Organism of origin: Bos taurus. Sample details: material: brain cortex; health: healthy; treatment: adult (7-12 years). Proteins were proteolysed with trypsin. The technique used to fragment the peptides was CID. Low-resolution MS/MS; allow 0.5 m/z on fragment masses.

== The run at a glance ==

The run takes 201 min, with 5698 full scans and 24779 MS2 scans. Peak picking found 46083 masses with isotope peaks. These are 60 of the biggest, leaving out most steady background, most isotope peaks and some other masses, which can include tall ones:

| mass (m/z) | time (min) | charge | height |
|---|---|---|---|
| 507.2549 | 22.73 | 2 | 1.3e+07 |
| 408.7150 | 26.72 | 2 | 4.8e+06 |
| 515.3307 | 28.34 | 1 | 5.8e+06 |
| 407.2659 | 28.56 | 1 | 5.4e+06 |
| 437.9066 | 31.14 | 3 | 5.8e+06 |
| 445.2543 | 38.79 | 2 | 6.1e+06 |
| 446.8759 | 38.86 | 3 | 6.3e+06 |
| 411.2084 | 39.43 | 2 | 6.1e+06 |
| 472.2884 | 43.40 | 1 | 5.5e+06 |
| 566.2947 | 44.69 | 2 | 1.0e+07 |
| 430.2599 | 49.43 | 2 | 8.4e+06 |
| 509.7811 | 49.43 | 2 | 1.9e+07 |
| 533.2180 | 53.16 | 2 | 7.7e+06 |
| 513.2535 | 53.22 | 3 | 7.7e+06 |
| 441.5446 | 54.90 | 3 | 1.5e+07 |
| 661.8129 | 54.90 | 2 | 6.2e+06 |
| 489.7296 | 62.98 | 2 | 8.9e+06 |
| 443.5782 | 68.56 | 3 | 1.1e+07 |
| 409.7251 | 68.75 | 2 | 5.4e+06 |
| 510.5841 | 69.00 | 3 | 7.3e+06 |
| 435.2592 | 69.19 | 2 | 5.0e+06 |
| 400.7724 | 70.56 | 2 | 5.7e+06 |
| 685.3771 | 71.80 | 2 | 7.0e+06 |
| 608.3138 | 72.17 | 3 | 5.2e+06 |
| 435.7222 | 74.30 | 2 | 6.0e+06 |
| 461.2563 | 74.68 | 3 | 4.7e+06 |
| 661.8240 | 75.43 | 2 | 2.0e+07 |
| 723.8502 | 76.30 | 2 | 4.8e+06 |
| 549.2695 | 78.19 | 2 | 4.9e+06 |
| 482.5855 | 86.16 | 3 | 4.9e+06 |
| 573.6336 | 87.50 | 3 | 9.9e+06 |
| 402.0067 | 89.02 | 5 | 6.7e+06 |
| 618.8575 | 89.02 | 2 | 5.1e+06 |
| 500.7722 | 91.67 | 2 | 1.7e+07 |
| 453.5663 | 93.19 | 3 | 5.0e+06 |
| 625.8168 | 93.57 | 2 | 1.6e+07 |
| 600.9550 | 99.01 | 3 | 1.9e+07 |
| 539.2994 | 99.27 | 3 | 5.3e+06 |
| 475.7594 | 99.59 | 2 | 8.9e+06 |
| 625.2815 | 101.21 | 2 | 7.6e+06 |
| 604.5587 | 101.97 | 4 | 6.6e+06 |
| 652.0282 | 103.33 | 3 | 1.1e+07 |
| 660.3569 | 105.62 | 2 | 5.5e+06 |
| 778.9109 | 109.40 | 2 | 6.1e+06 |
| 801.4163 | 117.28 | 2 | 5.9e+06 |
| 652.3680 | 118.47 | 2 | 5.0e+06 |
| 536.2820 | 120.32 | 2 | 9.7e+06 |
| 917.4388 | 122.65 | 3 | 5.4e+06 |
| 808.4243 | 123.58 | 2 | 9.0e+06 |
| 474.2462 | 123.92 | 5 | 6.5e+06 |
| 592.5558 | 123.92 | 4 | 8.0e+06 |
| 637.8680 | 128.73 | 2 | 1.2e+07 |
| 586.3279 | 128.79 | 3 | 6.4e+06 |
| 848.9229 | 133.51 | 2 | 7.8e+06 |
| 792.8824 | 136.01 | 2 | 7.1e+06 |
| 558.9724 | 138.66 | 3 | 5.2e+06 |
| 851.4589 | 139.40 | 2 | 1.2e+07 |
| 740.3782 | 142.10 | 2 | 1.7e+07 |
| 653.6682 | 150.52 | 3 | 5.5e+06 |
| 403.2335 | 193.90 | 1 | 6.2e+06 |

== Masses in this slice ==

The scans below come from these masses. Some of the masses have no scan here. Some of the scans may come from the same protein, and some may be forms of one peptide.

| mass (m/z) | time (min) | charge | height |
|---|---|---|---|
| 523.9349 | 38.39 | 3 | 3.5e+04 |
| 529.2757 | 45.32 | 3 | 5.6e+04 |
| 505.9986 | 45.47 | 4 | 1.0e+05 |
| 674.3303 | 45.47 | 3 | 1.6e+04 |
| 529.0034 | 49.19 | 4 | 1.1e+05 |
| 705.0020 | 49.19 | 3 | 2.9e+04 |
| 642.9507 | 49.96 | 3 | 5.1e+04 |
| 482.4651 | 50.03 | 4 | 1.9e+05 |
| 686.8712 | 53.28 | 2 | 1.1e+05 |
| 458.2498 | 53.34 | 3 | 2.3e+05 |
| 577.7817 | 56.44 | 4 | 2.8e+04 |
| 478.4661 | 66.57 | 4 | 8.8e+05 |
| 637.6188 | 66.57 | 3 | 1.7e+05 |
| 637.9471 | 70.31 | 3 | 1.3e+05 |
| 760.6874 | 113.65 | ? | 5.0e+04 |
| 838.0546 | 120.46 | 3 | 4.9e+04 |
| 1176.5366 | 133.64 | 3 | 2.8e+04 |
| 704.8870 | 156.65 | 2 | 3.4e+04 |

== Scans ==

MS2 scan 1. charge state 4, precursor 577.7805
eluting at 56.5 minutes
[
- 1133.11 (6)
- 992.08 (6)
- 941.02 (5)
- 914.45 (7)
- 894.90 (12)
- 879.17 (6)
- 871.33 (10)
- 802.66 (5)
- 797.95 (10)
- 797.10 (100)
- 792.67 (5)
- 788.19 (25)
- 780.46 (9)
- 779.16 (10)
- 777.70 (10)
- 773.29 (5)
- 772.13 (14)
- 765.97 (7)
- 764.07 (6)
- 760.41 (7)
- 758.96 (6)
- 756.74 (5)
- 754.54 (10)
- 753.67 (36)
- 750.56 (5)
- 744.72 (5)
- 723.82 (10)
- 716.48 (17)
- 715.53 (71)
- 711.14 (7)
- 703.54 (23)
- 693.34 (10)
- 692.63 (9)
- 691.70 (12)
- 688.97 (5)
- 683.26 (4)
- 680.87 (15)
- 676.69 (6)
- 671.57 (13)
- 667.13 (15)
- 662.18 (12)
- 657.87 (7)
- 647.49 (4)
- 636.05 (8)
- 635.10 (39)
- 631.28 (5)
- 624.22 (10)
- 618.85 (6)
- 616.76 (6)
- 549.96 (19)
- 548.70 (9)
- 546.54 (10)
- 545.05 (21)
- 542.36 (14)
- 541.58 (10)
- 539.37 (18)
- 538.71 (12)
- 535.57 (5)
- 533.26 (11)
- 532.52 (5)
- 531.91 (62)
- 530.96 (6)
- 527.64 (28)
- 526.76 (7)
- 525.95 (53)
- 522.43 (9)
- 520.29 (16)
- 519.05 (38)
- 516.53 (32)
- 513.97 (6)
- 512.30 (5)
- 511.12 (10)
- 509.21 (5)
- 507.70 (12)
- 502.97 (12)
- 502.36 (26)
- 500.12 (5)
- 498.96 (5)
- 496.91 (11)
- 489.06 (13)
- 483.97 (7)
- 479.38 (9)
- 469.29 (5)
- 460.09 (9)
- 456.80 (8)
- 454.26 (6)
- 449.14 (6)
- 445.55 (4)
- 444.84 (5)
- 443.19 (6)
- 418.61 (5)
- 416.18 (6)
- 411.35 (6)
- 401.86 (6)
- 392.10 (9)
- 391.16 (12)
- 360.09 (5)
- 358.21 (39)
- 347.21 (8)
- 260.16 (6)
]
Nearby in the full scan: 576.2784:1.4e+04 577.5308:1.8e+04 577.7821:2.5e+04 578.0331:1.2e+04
Interpreted peaks: 391.16 is y3 +EDK; 715.53 is y6 +PVQ; 358.21 is y6^2+; 688.97 is b11^2+; 753.67 is b12^2+ +E; 797.10 is b13^2+ +S; 531.91 is b13^3+; 519.05 is y4 or b4; 894.90 is y15^2+ or b15^2+; 716.48 is y6 iso1
Likeliest peptide: FLEEKDKTQEQESPVQEDK via the M+1 peak (probable); alternatively FLEEKDKTQEQESPVQ[Deamidated]EDK (unlikely)
From: Microtubule associated protein 1A (MAP1A, A0A3Q1M9Z4)

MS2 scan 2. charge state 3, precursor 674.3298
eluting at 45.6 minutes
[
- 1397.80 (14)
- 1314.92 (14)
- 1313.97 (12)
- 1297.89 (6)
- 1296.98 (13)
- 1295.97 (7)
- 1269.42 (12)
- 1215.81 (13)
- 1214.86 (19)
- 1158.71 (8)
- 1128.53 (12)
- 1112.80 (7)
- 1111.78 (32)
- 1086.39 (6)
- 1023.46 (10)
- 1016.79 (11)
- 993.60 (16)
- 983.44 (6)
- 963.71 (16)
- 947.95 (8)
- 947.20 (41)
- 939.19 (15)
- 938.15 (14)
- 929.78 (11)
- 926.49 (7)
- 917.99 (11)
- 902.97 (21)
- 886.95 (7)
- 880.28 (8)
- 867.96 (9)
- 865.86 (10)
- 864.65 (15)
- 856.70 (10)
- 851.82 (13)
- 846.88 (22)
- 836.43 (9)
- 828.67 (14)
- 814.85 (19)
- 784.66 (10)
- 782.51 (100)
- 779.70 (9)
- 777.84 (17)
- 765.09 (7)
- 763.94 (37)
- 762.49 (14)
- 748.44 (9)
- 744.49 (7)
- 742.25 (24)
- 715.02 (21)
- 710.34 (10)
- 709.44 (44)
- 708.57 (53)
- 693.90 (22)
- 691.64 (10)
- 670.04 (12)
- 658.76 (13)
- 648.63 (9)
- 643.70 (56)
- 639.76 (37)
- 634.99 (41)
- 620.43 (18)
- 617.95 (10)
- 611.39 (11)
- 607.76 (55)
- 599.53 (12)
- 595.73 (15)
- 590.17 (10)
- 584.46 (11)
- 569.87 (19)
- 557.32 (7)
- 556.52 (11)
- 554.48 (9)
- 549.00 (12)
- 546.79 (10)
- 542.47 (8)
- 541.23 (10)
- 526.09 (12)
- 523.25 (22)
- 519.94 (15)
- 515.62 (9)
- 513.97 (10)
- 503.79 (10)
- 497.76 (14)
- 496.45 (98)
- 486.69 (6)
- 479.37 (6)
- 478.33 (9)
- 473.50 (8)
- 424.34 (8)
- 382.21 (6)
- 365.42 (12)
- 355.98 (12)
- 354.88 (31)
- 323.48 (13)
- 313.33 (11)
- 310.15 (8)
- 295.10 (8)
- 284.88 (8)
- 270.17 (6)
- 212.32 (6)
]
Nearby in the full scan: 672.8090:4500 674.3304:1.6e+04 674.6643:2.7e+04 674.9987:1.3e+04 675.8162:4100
Interpreted peaks: 496.45 is y4; 611.39 is y5 +D; 708.57 is y6 +P; 354.88 is y6^2+; 864.65 is y8 +GV; 963.71 is y9 +V; 639.76 is y12^2+ +EGE; 782.51 is y14^2+ +ER; 947.20 is y17^2+ +AEE; 929.78 is b8; 1214.86 is b11 +EVG; 607.76 is b11^2+; 1313.97 is b12 +V; 478.33 is y4-18; 648.63 is b12-18^2+; 1215.81 is b11 iso1
Likeliest peptide: KAEEEREGEVGVPDHSPR (confident)
From: Microtubule associated protein 1A (MAP1A, A0A3Q1M9Z4)

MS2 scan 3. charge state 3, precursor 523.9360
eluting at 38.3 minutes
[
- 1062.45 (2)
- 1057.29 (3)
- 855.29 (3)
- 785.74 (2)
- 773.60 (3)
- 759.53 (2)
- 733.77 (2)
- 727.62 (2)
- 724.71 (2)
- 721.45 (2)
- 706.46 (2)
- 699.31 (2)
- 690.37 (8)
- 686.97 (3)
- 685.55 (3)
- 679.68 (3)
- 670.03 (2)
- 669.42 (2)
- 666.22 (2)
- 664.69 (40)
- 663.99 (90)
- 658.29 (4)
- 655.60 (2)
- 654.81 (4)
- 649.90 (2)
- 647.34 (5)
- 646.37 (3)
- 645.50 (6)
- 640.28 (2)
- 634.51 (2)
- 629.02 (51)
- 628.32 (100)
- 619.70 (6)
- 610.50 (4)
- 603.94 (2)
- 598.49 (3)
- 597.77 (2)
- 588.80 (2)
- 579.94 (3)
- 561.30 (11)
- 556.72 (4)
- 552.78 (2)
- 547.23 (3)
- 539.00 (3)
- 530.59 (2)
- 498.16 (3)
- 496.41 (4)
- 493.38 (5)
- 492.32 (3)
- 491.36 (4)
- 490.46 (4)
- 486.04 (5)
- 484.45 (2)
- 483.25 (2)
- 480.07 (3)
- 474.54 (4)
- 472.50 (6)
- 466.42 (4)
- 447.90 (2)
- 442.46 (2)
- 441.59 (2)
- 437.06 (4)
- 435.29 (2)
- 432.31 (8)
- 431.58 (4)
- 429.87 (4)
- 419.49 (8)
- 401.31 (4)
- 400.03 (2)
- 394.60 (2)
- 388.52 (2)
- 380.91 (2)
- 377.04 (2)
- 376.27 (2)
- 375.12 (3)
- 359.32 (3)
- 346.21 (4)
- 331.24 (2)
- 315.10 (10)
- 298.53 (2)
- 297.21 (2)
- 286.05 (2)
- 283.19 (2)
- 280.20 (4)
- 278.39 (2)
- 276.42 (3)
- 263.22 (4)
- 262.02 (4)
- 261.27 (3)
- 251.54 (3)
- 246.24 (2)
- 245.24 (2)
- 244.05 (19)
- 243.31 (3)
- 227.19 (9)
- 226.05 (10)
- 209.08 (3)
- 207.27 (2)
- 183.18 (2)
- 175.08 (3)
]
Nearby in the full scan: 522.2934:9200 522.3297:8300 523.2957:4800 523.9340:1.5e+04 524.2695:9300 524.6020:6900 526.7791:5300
Interpreted peaks: 346.21 is y3 +AQK; 658.29 is y6 +QAL; 579.94 is y10^2+; 628.32 is y11^2+ +P; 663.99 is y12^2+ +A; 244.05 is b2 +DQ; 315.10 is b3 +A; 226.05 is b2-18
Likeliest peptide: DQAPEQKDQALAQK (confident)
From: Microtubule associated protein 1A (MAP1A, A0A3Q1M9Z4)

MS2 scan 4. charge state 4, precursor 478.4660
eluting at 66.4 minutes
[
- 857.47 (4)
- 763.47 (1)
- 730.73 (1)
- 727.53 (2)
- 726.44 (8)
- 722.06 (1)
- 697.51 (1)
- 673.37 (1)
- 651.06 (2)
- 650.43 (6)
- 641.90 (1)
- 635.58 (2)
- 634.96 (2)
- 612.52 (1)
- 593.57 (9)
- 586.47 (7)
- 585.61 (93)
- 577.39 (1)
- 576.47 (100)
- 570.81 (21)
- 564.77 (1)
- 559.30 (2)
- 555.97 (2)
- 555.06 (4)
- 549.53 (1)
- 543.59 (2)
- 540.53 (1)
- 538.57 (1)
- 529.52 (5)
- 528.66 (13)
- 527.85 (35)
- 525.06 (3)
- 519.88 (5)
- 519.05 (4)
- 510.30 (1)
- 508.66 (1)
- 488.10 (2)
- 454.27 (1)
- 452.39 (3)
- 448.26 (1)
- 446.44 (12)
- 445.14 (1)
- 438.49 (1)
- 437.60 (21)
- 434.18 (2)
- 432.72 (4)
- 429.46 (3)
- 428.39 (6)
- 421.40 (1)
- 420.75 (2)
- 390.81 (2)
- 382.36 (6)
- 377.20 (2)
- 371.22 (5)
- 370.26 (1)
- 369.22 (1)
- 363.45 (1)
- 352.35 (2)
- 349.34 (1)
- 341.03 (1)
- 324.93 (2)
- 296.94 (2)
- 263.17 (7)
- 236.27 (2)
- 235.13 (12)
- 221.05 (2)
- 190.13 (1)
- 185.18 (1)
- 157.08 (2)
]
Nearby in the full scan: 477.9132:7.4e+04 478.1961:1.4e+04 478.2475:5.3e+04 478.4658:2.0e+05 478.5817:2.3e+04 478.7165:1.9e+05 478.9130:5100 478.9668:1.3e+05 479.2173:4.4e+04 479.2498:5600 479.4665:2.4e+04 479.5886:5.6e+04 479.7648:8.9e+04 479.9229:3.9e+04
Interpreted peaks: 382.36 is y7^2+; 446.44 is y8^2+ +Q; 527.85 is y9^2+ +Y; 593.57 is y10^2+ +M; 650.43 is y11^2+ +N; 576.47 is y15^3+; 452.39 is b5; 726.44 is b7 +C[Carbamidomethyl]N; 857.47 is b8 +M; 437.60 is y8-18^2+ or y8-17^2+; 727.53 is b7 iso1
Likeliest peptide: SPPGLC[Carbamidomethyl]NMYQDGHHAAR (confident)
From: Myelin basic protein (MBP, A0ABI0P6E6)

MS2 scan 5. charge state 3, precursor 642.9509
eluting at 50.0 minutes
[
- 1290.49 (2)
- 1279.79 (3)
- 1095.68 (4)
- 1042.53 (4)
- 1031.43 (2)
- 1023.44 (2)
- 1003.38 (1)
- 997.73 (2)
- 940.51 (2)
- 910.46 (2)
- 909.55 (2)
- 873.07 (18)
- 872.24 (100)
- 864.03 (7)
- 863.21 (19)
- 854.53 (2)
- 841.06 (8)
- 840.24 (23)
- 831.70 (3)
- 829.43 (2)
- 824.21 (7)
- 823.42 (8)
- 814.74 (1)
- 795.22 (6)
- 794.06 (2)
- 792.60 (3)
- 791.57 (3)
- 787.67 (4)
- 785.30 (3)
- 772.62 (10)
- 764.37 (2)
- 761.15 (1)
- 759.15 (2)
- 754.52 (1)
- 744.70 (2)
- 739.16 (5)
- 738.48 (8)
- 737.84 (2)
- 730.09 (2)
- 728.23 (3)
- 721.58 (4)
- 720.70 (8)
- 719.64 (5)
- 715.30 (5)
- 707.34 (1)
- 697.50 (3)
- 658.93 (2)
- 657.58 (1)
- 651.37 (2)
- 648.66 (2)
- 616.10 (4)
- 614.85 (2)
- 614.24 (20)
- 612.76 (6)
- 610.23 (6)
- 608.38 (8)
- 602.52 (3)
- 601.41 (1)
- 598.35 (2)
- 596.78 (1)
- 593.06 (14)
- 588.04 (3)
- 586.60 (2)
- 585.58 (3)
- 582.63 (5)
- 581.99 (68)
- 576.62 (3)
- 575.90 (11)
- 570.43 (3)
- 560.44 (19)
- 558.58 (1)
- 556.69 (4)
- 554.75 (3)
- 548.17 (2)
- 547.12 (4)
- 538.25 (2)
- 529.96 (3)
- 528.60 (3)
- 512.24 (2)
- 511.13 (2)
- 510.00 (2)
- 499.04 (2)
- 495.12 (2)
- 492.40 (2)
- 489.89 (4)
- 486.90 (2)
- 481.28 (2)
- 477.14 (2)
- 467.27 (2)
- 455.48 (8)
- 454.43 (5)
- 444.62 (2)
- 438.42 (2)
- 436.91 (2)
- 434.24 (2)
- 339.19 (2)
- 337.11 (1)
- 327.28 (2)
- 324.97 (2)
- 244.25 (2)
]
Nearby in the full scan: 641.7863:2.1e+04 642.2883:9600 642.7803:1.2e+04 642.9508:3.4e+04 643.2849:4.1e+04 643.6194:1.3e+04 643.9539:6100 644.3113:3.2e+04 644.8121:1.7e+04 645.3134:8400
Interpreted peaks: 454.43 is y4; 648.66 is y6 +GH; 738.48 is y12^2+; 795.22 is y13^2+ +L; 823.42 is y14^2+ +G; 872.24 is y15^2+ +P; 581.99 is y15^3+; 614.24 is y16^3+ +P; 1279.79 is b11; 863.21 is y15-18^2+; 575.90 is y15-18^3+
Likeliest peptide: SPPGLC[Carbamidomethyl]NM[Oxidation]YQDGHHAAR (confident)
From: Myelin basic protein (MBP, A0ABI0P6E6)

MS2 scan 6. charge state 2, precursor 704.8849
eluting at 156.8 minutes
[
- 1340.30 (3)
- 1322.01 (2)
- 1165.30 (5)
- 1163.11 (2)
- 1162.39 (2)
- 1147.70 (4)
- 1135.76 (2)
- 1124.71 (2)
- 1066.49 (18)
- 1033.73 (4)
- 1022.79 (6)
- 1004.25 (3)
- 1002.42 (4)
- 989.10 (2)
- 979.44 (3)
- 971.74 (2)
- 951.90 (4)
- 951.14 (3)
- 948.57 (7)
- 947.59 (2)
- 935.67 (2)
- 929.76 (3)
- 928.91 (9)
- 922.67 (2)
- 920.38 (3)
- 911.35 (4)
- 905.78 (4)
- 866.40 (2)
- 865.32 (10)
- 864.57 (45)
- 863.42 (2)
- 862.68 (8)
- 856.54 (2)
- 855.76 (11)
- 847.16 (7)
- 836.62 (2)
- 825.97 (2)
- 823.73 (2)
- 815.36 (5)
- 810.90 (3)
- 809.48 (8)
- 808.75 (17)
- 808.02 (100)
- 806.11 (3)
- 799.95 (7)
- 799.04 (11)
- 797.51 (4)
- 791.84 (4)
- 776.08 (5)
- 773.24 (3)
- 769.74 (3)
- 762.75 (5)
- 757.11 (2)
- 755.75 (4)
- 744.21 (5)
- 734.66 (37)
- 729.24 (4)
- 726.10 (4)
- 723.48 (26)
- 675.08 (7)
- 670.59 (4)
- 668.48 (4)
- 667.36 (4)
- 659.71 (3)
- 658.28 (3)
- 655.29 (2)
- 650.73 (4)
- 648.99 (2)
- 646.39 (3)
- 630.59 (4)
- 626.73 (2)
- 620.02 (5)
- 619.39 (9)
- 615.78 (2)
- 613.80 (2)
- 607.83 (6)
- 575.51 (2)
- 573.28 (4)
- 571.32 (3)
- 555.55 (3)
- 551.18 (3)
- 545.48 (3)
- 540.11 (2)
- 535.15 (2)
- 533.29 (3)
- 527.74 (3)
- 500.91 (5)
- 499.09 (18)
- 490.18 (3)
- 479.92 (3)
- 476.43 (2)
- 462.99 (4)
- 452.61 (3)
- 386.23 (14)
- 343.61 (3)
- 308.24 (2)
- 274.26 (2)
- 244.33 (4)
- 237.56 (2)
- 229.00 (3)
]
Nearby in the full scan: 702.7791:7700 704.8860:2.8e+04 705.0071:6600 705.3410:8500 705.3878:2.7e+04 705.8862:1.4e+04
Interpreted peaks: 244.33 is y2 +PK; 723.48 is y6; 836.62 is y7 +I; 1135.76 is y10 +LAD; 274.26 is b2 +SW; 573.28 is b5 +LAD; 1066.49 is b9; 1147.70 is b10-18
Likeliest peptide: SWLADIPPWVPK (probable)
From: Microtubule associated protein 1A (MAP1A, A0A3Q1M9Z4)

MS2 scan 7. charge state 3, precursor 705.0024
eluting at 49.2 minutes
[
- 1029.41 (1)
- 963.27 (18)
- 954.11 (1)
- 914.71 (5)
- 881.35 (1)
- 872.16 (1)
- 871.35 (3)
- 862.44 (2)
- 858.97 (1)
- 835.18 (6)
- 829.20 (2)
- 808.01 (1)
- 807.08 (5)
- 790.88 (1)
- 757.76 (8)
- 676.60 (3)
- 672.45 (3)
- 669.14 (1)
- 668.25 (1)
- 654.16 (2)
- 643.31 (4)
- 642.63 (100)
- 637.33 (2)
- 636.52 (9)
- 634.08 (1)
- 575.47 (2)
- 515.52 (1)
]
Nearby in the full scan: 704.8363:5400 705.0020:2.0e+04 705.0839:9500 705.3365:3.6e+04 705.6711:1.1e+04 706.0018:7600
Interpreted peaks: 757.76 is y14^2+; 807.08 is y15^2+ +V; 871.35 is y16^2+ +Q; 914.71 is y17^2+ +S; 963.27 is y18^2+ +P; 642.63 is y18^3+; 636.52 is y18-18^3+
Likeliest peptide: STPSQVTPAEEKDGHSPMSK (probable)
From: Microtubule associated protein 1A (MAP1A, A0A3Q1M9Z4)

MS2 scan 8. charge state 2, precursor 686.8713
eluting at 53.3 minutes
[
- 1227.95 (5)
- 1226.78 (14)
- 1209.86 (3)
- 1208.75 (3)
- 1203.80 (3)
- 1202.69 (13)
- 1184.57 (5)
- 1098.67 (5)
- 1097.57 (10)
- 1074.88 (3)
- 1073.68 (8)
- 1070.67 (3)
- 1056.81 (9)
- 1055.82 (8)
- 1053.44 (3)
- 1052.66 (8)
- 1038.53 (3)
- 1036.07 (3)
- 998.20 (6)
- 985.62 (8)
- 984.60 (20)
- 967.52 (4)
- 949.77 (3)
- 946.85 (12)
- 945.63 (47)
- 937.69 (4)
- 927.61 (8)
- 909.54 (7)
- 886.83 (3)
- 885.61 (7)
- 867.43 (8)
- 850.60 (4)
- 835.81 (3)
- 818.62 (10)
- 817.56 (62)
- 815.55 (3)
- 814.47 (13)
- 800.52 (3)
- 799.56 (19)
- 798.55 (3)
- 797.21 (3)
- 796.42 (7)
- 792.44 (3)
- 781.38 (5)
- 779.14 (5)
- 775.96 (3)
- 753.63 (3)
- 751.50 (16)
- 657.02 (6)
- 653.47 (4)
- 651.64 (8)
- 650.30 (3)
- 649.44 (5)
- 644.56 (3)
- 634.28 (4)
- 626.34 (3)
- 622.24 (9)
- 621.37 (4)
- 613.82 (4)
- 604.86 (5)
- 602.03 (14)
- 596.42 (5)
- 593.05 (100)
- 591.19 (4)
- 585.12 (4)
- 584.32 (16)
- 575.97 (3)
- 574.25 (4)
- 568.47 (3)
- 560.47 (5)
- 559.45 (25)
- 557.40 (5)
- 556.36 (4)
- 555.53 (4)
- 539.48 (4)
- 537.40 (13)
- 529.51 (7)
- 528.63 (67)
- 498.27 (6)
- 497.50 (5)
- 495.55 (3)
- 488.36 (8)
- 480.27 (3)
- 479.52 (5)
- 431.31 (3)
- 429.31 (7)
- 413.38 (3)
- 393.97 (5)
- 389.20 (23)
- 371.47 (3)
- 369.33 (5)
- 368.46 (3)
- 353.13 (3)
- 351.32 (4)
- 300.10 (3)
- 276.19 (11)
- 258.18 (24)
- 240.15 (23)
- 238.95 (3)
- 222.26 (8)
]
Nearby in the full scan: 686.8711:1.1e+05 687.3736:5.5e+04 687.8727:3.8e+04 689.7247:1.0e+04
Interpreted peaks: 276.19 is y2 +EK; 389.20 is y3 +L; 488.36 is y4 +V; 559.45 is y5 +A; 817.56 is y7 +EE; 945.63 is y8 +K; 1073.68 is y9 +Q; 537.40 is y9^2+; 1202.69 is y10 +E; 602.03 is y10^2+; 651.64 is y11^2+ +V; 556.36 is b5; 814.47 is b7 +EE; 885.61 is b8 +A; 984.60 is b9 +V; 1097.57 is b10 +L; 1226.78 is b11 +E; 258.18 is y2-18; 799.56 is y7-18; 927.61 is y8-18; 528.63 is y9-18^2+; 593.05 is y10-18^2+; 796.42 is b7-18; 867.43 is b8-18; 967.52 is b9-17; 1208.75 is b11-18; 560.47 is y5 iso1; 815.55 is b7 iso1; 818.62 is y7 iso1; 985.62 is b9 iso1; 1098.67 is b10 iso1; 1203.80 is y10 iso1; 1209.86 is b11-18 iso1; 1227.95 is b11 iso1
Likeliest peptide: AVEQKEEAVLEK (confident)
From: Microtubule associated protein 1A (MAP1A, A0A3Q1M9Z4)

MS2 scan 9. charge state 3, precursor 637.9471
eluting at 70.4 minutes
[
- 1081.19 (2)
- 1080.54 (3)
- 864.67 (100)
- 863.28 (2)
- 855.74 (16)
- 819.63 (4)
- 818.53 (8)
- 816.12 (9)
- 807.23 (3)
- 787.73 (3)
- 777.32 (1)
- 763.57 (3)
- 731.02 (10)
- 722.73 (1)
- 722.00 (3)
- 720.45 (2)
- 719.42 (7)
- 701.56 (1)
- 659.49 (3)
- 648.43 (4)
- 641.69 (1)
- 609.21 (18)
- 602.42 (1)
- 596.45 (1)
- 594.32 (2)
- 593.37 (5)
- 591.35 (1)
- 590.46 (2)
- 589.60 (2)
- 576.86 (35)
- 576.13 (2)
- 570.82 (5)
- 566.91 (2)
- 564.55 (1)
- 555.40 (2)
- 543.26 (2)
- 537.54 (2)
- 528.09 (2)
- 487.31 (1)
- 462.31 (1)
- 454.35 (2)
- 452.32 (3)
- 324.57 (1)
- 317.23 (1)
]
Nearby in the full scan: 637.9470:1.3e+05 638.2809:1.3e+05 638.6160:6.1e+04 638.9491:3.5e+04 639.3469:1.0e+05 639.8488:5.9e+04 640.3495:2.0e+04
Against scan 4, this peptide measures about 0.98 Da heavier. The peaks in common include scan 4's b5, y10^2+ and y15^3+.
Interpreted peaks: 648.43 is y6; 763.57 is y7 +D; 593.37 is y10^2+ +MYQ; 731.02 is y12^2+ +C[Carbamidomethyl]N[Deamidated]; 787.73 is y13^2+ +L; 816.12 is y14^2+ +G; 864.67 is y15^2+ +P; 576.86 is y15^3+; 609.21 is y16^3+ +P; 452.32 is b5; 855.74 is y15-18^2+ or y15-17^2+
Likeliest peptide: SPPGLC[Carbamidomethyl]N[Deamidated]MYQDGHHAAR (likely); alternatively SPPGLC[Carbamidomethyl]NMYQ[Deamidated]DGHHAAR (unlikely)
From: Myelin basic protein (MBP, A0ABI0P6E6)

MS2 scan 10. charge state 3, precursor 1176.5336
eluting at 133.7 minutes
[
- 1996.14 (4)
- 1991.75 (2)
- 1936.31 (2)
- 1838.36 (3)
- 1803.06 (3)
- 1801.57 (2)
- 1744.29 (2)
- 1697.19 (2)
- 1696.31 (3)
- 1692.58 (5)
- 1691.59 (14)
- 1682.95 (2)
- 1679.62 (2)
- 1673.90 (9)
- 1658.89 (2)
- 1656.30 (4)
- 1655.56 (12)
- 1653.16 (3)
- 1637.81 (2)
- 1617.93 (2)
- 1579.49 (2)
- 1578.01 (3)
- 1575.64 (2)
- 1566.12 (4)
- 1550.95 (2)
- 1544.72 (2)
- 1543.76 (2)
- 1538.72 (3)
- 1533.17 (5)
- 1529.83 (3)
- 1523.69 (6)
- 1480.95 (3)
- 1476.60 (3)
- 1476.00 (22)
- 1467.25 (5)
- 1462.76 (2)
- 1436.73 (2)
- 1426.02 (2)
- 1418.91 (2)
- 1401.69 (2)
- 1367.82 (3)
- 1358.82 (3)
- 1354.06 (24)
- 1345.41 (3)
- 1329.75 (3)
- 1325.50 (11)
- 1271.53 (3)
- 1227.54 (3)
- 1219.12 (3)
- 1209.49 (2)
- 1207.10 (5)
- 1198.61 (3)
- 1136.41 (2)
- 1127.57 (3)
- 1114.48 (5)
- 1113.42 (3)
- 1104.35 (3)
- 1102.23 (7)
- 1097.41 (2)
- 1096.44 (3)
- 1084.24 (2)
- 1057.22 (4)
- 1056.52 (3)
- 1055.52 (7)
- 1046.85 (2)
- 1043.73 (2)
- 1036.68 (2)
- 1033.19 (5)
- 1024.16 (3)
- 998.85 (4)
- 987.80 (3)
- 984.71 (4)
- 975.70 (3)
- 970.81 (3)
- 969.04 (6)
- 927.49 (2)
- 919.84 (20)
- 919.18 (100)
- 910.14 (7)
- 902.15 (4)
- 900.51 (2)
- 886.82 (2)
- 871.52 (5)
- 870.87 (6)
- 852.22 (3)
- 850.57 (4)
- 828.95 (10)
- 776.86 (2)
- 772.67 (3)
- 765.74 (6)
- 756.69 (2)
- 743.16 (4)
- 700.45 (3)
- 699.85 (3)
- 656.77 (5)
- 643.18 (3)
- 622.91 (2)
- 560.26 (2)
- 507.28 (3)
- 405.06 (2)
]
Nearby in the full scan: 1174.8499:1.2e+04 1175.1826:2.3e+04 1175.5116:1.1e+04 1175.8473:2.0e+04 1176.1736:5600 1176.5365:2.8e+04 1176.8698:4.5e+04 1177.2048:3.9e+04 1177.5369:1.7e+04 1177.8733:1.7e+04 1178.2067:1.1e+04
Interpreted peaks: 1529.83 is y13; 919.18 is y16^2+ +PPL; 1033.19 is y18^2+ +EV; 1219.12 is y21^2+ +DEQ; 1325.50 is y23^2+ +PD; 1354.06 is y24^2+ +G; 1476.00 is y26^2+ +DE; 1656.30 is y29^2+ +TFL; 1617.93 is b29^2+; 560.26 is b5-18; 1691.59 is b15 or b30^2+
Likeliest peptide: ESTFLDEGPDDEQEVPPLEHTPQSPWASDFK (confident)
From: Microtubule associated protein 1A (MAP1A, A0A3Q1M9Z4)

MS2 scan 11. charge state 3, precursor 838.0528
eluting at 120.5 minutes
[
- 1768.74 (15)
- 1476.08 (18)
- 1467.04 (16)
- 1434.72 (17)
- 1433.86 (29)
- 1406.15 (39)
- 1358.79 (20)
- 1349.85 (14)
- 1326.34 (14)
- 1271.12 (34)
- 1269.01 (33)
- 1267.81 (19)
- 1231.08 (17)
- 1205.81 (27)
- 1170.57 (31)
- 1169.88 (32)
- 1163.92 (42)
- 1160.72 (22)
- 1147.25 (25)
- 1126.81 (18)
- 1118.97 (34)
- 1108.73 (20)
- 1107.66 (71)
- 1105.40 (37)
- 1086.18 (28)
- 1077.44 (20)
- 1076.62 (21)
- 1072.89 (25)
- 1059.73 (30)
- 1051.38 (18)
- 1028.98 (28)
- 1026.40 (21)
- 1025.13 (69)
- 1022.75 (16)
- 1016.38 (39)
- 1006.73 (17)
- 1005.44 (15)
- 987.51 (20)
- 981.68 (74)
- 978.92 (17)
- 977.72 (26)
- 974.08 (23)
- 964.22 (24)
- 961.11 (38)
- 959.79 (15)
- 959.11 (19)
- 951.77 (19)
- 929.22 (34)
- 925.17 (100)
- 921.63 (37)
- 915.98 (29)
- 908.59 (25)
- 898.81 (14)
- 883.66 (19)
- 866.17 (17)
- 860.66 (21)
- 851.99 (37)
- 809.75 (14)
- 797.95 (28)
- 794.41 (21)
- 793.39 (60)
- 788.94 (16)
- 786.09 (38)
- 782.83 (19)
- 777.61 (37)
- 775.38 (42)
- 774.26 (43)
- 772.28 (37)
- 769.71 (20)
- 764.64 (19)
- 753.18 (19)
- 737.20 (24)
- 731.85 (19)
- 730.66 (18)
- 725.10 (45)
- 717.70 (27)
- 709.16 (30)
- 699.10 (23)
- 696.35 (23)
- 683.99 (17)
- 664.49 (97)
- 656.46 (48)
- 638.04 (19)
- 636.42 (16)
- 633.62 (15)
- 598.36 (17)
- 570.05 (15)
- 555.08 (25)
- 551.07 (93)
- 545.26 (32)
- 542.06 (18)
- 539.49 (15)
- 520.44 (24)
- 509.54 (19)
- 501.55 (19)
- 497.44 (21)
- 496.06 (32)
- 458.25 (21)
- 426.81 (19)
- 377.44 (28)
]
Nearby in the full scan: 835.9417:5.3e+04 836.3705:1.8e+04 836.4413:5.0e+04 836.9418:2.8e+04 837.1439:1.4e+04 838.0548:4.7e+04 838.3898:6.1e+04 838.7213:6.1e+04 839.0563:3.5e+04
Interpreted peaks: 664.49 is y5; 793.39 is y6 +E; 921.63 is y7 +Q; 1107.66 is y8 +W; 929.22 is y14^2+; 458.25 is b4; 656.46 is b6 +VV; 769.71 is b7 +L; 898.81 is b8 +E; 860.66 is b14^2+; 925.17 is b15^2+ +E; 981.68 is b16^2+ +L; 1025.13 is b17^2+ +S; 1105.40 is b18^2+ +C[Carbamidomethyl]; 1169.88 is b19^2+ +E; 539.49 is b5-18; 1016.38 is b17-18^2+; 1160.72 is b19-18^2+; 794.41 is y6 iso1; 1108.73 is y8 iso1
Likeliest peptide: GREDVVLEQDTYWQELSC[Carbamidomethyl]ER (confident)
From: Microtubule associated protein 1A (MAP1A, A0A3Q1M9Z4)

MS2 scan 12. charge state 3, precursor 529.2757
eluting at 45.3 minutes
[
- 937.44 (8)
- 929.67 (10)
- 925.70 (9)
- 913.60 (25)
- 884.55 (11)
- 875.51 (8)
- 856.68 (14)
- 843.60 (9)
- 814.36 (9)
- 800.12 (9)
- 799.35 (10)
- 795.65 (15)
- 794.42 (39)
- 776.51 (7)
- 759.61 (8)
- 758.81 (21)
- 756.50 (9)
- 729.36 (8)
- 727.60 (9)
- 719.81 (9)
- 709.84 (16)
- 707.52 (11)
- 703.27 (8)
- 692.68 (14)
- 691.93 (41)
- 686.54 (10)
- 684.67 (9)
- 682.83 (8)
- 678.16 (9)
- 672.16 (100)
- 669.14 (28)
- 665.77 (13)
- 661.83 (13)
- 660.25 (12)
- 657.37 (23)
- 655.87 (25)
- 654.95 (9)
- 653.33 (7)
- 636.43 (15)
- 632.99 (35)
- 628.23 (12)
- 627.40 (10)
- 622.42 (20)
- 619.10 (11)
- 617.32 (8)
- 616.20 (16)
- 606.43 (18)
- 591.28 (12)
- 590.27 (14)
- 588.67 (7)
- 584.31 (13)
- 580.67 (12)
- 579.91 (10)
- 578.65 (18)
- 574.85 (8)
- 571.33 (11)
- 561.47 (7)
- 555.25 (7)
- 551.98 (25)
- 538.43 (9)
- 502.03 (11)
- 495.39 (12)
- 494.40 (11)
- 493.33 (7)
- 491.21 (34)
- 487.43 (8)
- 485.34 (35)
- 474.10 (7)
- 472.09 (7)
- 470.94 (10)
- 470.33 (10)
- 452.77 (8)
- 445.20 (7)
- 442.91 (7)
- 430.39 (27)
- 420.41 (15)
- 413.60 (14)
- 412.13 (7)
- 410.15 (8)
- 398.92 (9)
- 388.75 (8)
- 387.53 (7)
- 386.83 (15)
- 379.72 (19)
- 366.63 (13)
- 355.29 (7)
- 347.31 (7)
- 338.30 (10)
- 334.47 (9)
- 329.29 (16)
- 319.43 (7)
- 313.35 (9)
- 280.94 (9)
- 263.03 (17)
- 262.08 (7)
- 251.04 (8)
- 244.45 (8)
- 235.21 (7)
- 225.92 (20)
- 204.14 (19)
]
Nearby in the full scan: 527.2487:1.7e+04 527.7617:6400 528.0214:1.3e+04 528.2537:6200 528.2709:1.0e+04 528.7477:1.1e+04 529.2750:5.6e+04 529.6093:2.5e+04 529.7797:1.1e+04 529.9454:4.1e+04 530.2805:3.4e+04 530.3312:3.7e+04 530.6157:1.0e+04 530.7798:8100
Interpreted peaks: 204.14 is y2 +GK; 430.39 is y4 +PE; 657.37 is y6 +KV; 579.91 is y10^2+; 636.43 is y11^2+ +L; 672.16 is y12^2+ +A; 491.21 is y13^3+ +K; 814.36 is b7; 691.93 is b12^2+; 412.13 is y4-18; 627.40 is b11^2+ or y11-18^2+
Likeliest peptide: DKALEQEDKVPEGK (confident)
From: Microtubule associated protein 1A (MAP1A, A0A3Q1M9Z4)

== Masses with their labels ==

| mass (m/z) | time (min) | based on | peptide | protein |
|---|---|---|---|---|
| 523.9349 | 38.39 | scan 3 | DQAPEQKDQALAQK | MAP1A |
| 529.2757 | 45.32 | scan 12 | DKALEQEDKVPEGK | MAP1A |
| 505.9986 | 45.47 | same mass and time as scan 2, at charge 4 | KAEEEREGEVGVPDHSPR | MAP1A |
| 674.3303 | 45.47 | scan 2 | KAEEEREGEVGVPDHSPR | MAP1A |
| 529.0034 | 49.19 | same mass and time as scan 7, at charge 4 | STPSQVTPAEEKDGHSPMSK | MAP1A |
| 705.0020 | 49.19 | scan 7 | STPSQVTPAEEKDGHSPMSK | MAP1A |
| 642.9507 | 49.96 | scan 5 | SPPGLC[Carbamidomethyl]NM[Oxidation]YQDGHHAAR | MBP |
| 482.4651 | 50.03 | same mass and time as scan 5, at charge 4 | SPPGLC[Carbamidomethyl]NM[Oxidation]YQDGHHAAR | MBP |
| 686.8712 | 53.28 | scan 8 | AVEQKEEAVLEK | MAP1A |
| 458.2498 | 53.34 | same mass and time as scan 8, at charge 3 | AVEQKEEAVLEK | MAP1A |
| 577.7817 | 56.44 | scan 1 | FLEEKDKTQEQESPVQEDK via the M+1 peak | MAP1A |
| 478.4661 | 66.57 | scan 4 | SPPGLC[Carbamidomethyl]NMYQDGHHAAR | MBP |
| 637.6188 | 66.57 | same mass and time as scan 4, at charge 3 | SPPGLC[Carbamidomethyl]NMYQDGHHAAR | MBP |
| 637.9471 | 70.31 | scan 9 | SPPGLC[Carbamidomethyl]N[Deamidated]MYQDGHHAAR (site uncertain) | MBP |
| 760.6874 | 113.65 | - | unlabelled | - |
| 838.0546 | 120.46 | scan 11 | GREDVVLEQDTYWQELSC[Carbamidomethyl]ER | MAP1A |
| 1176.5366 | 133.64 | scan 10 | ESTFLDEGPDDEQEVPPLEHTPQSPWASDFK | MAP1A |
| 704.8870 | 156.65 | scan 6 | SWLADIPPWVPK | MAP1A |

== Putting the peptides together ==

- Scans 1, 2, 3, 6, 7, 8, 10, 11 and 12: 9 peptides of Microtubule associated protein 1A (MAP1A, A0A3Q1M9Z4). These scans cover residues 1793-1806, 1858-1871, 1895-1913, 1932-1943, 2008-2027, 2049-2079, 2160-2171, 2234-2251 and 2968-2987 of its 3122 residues.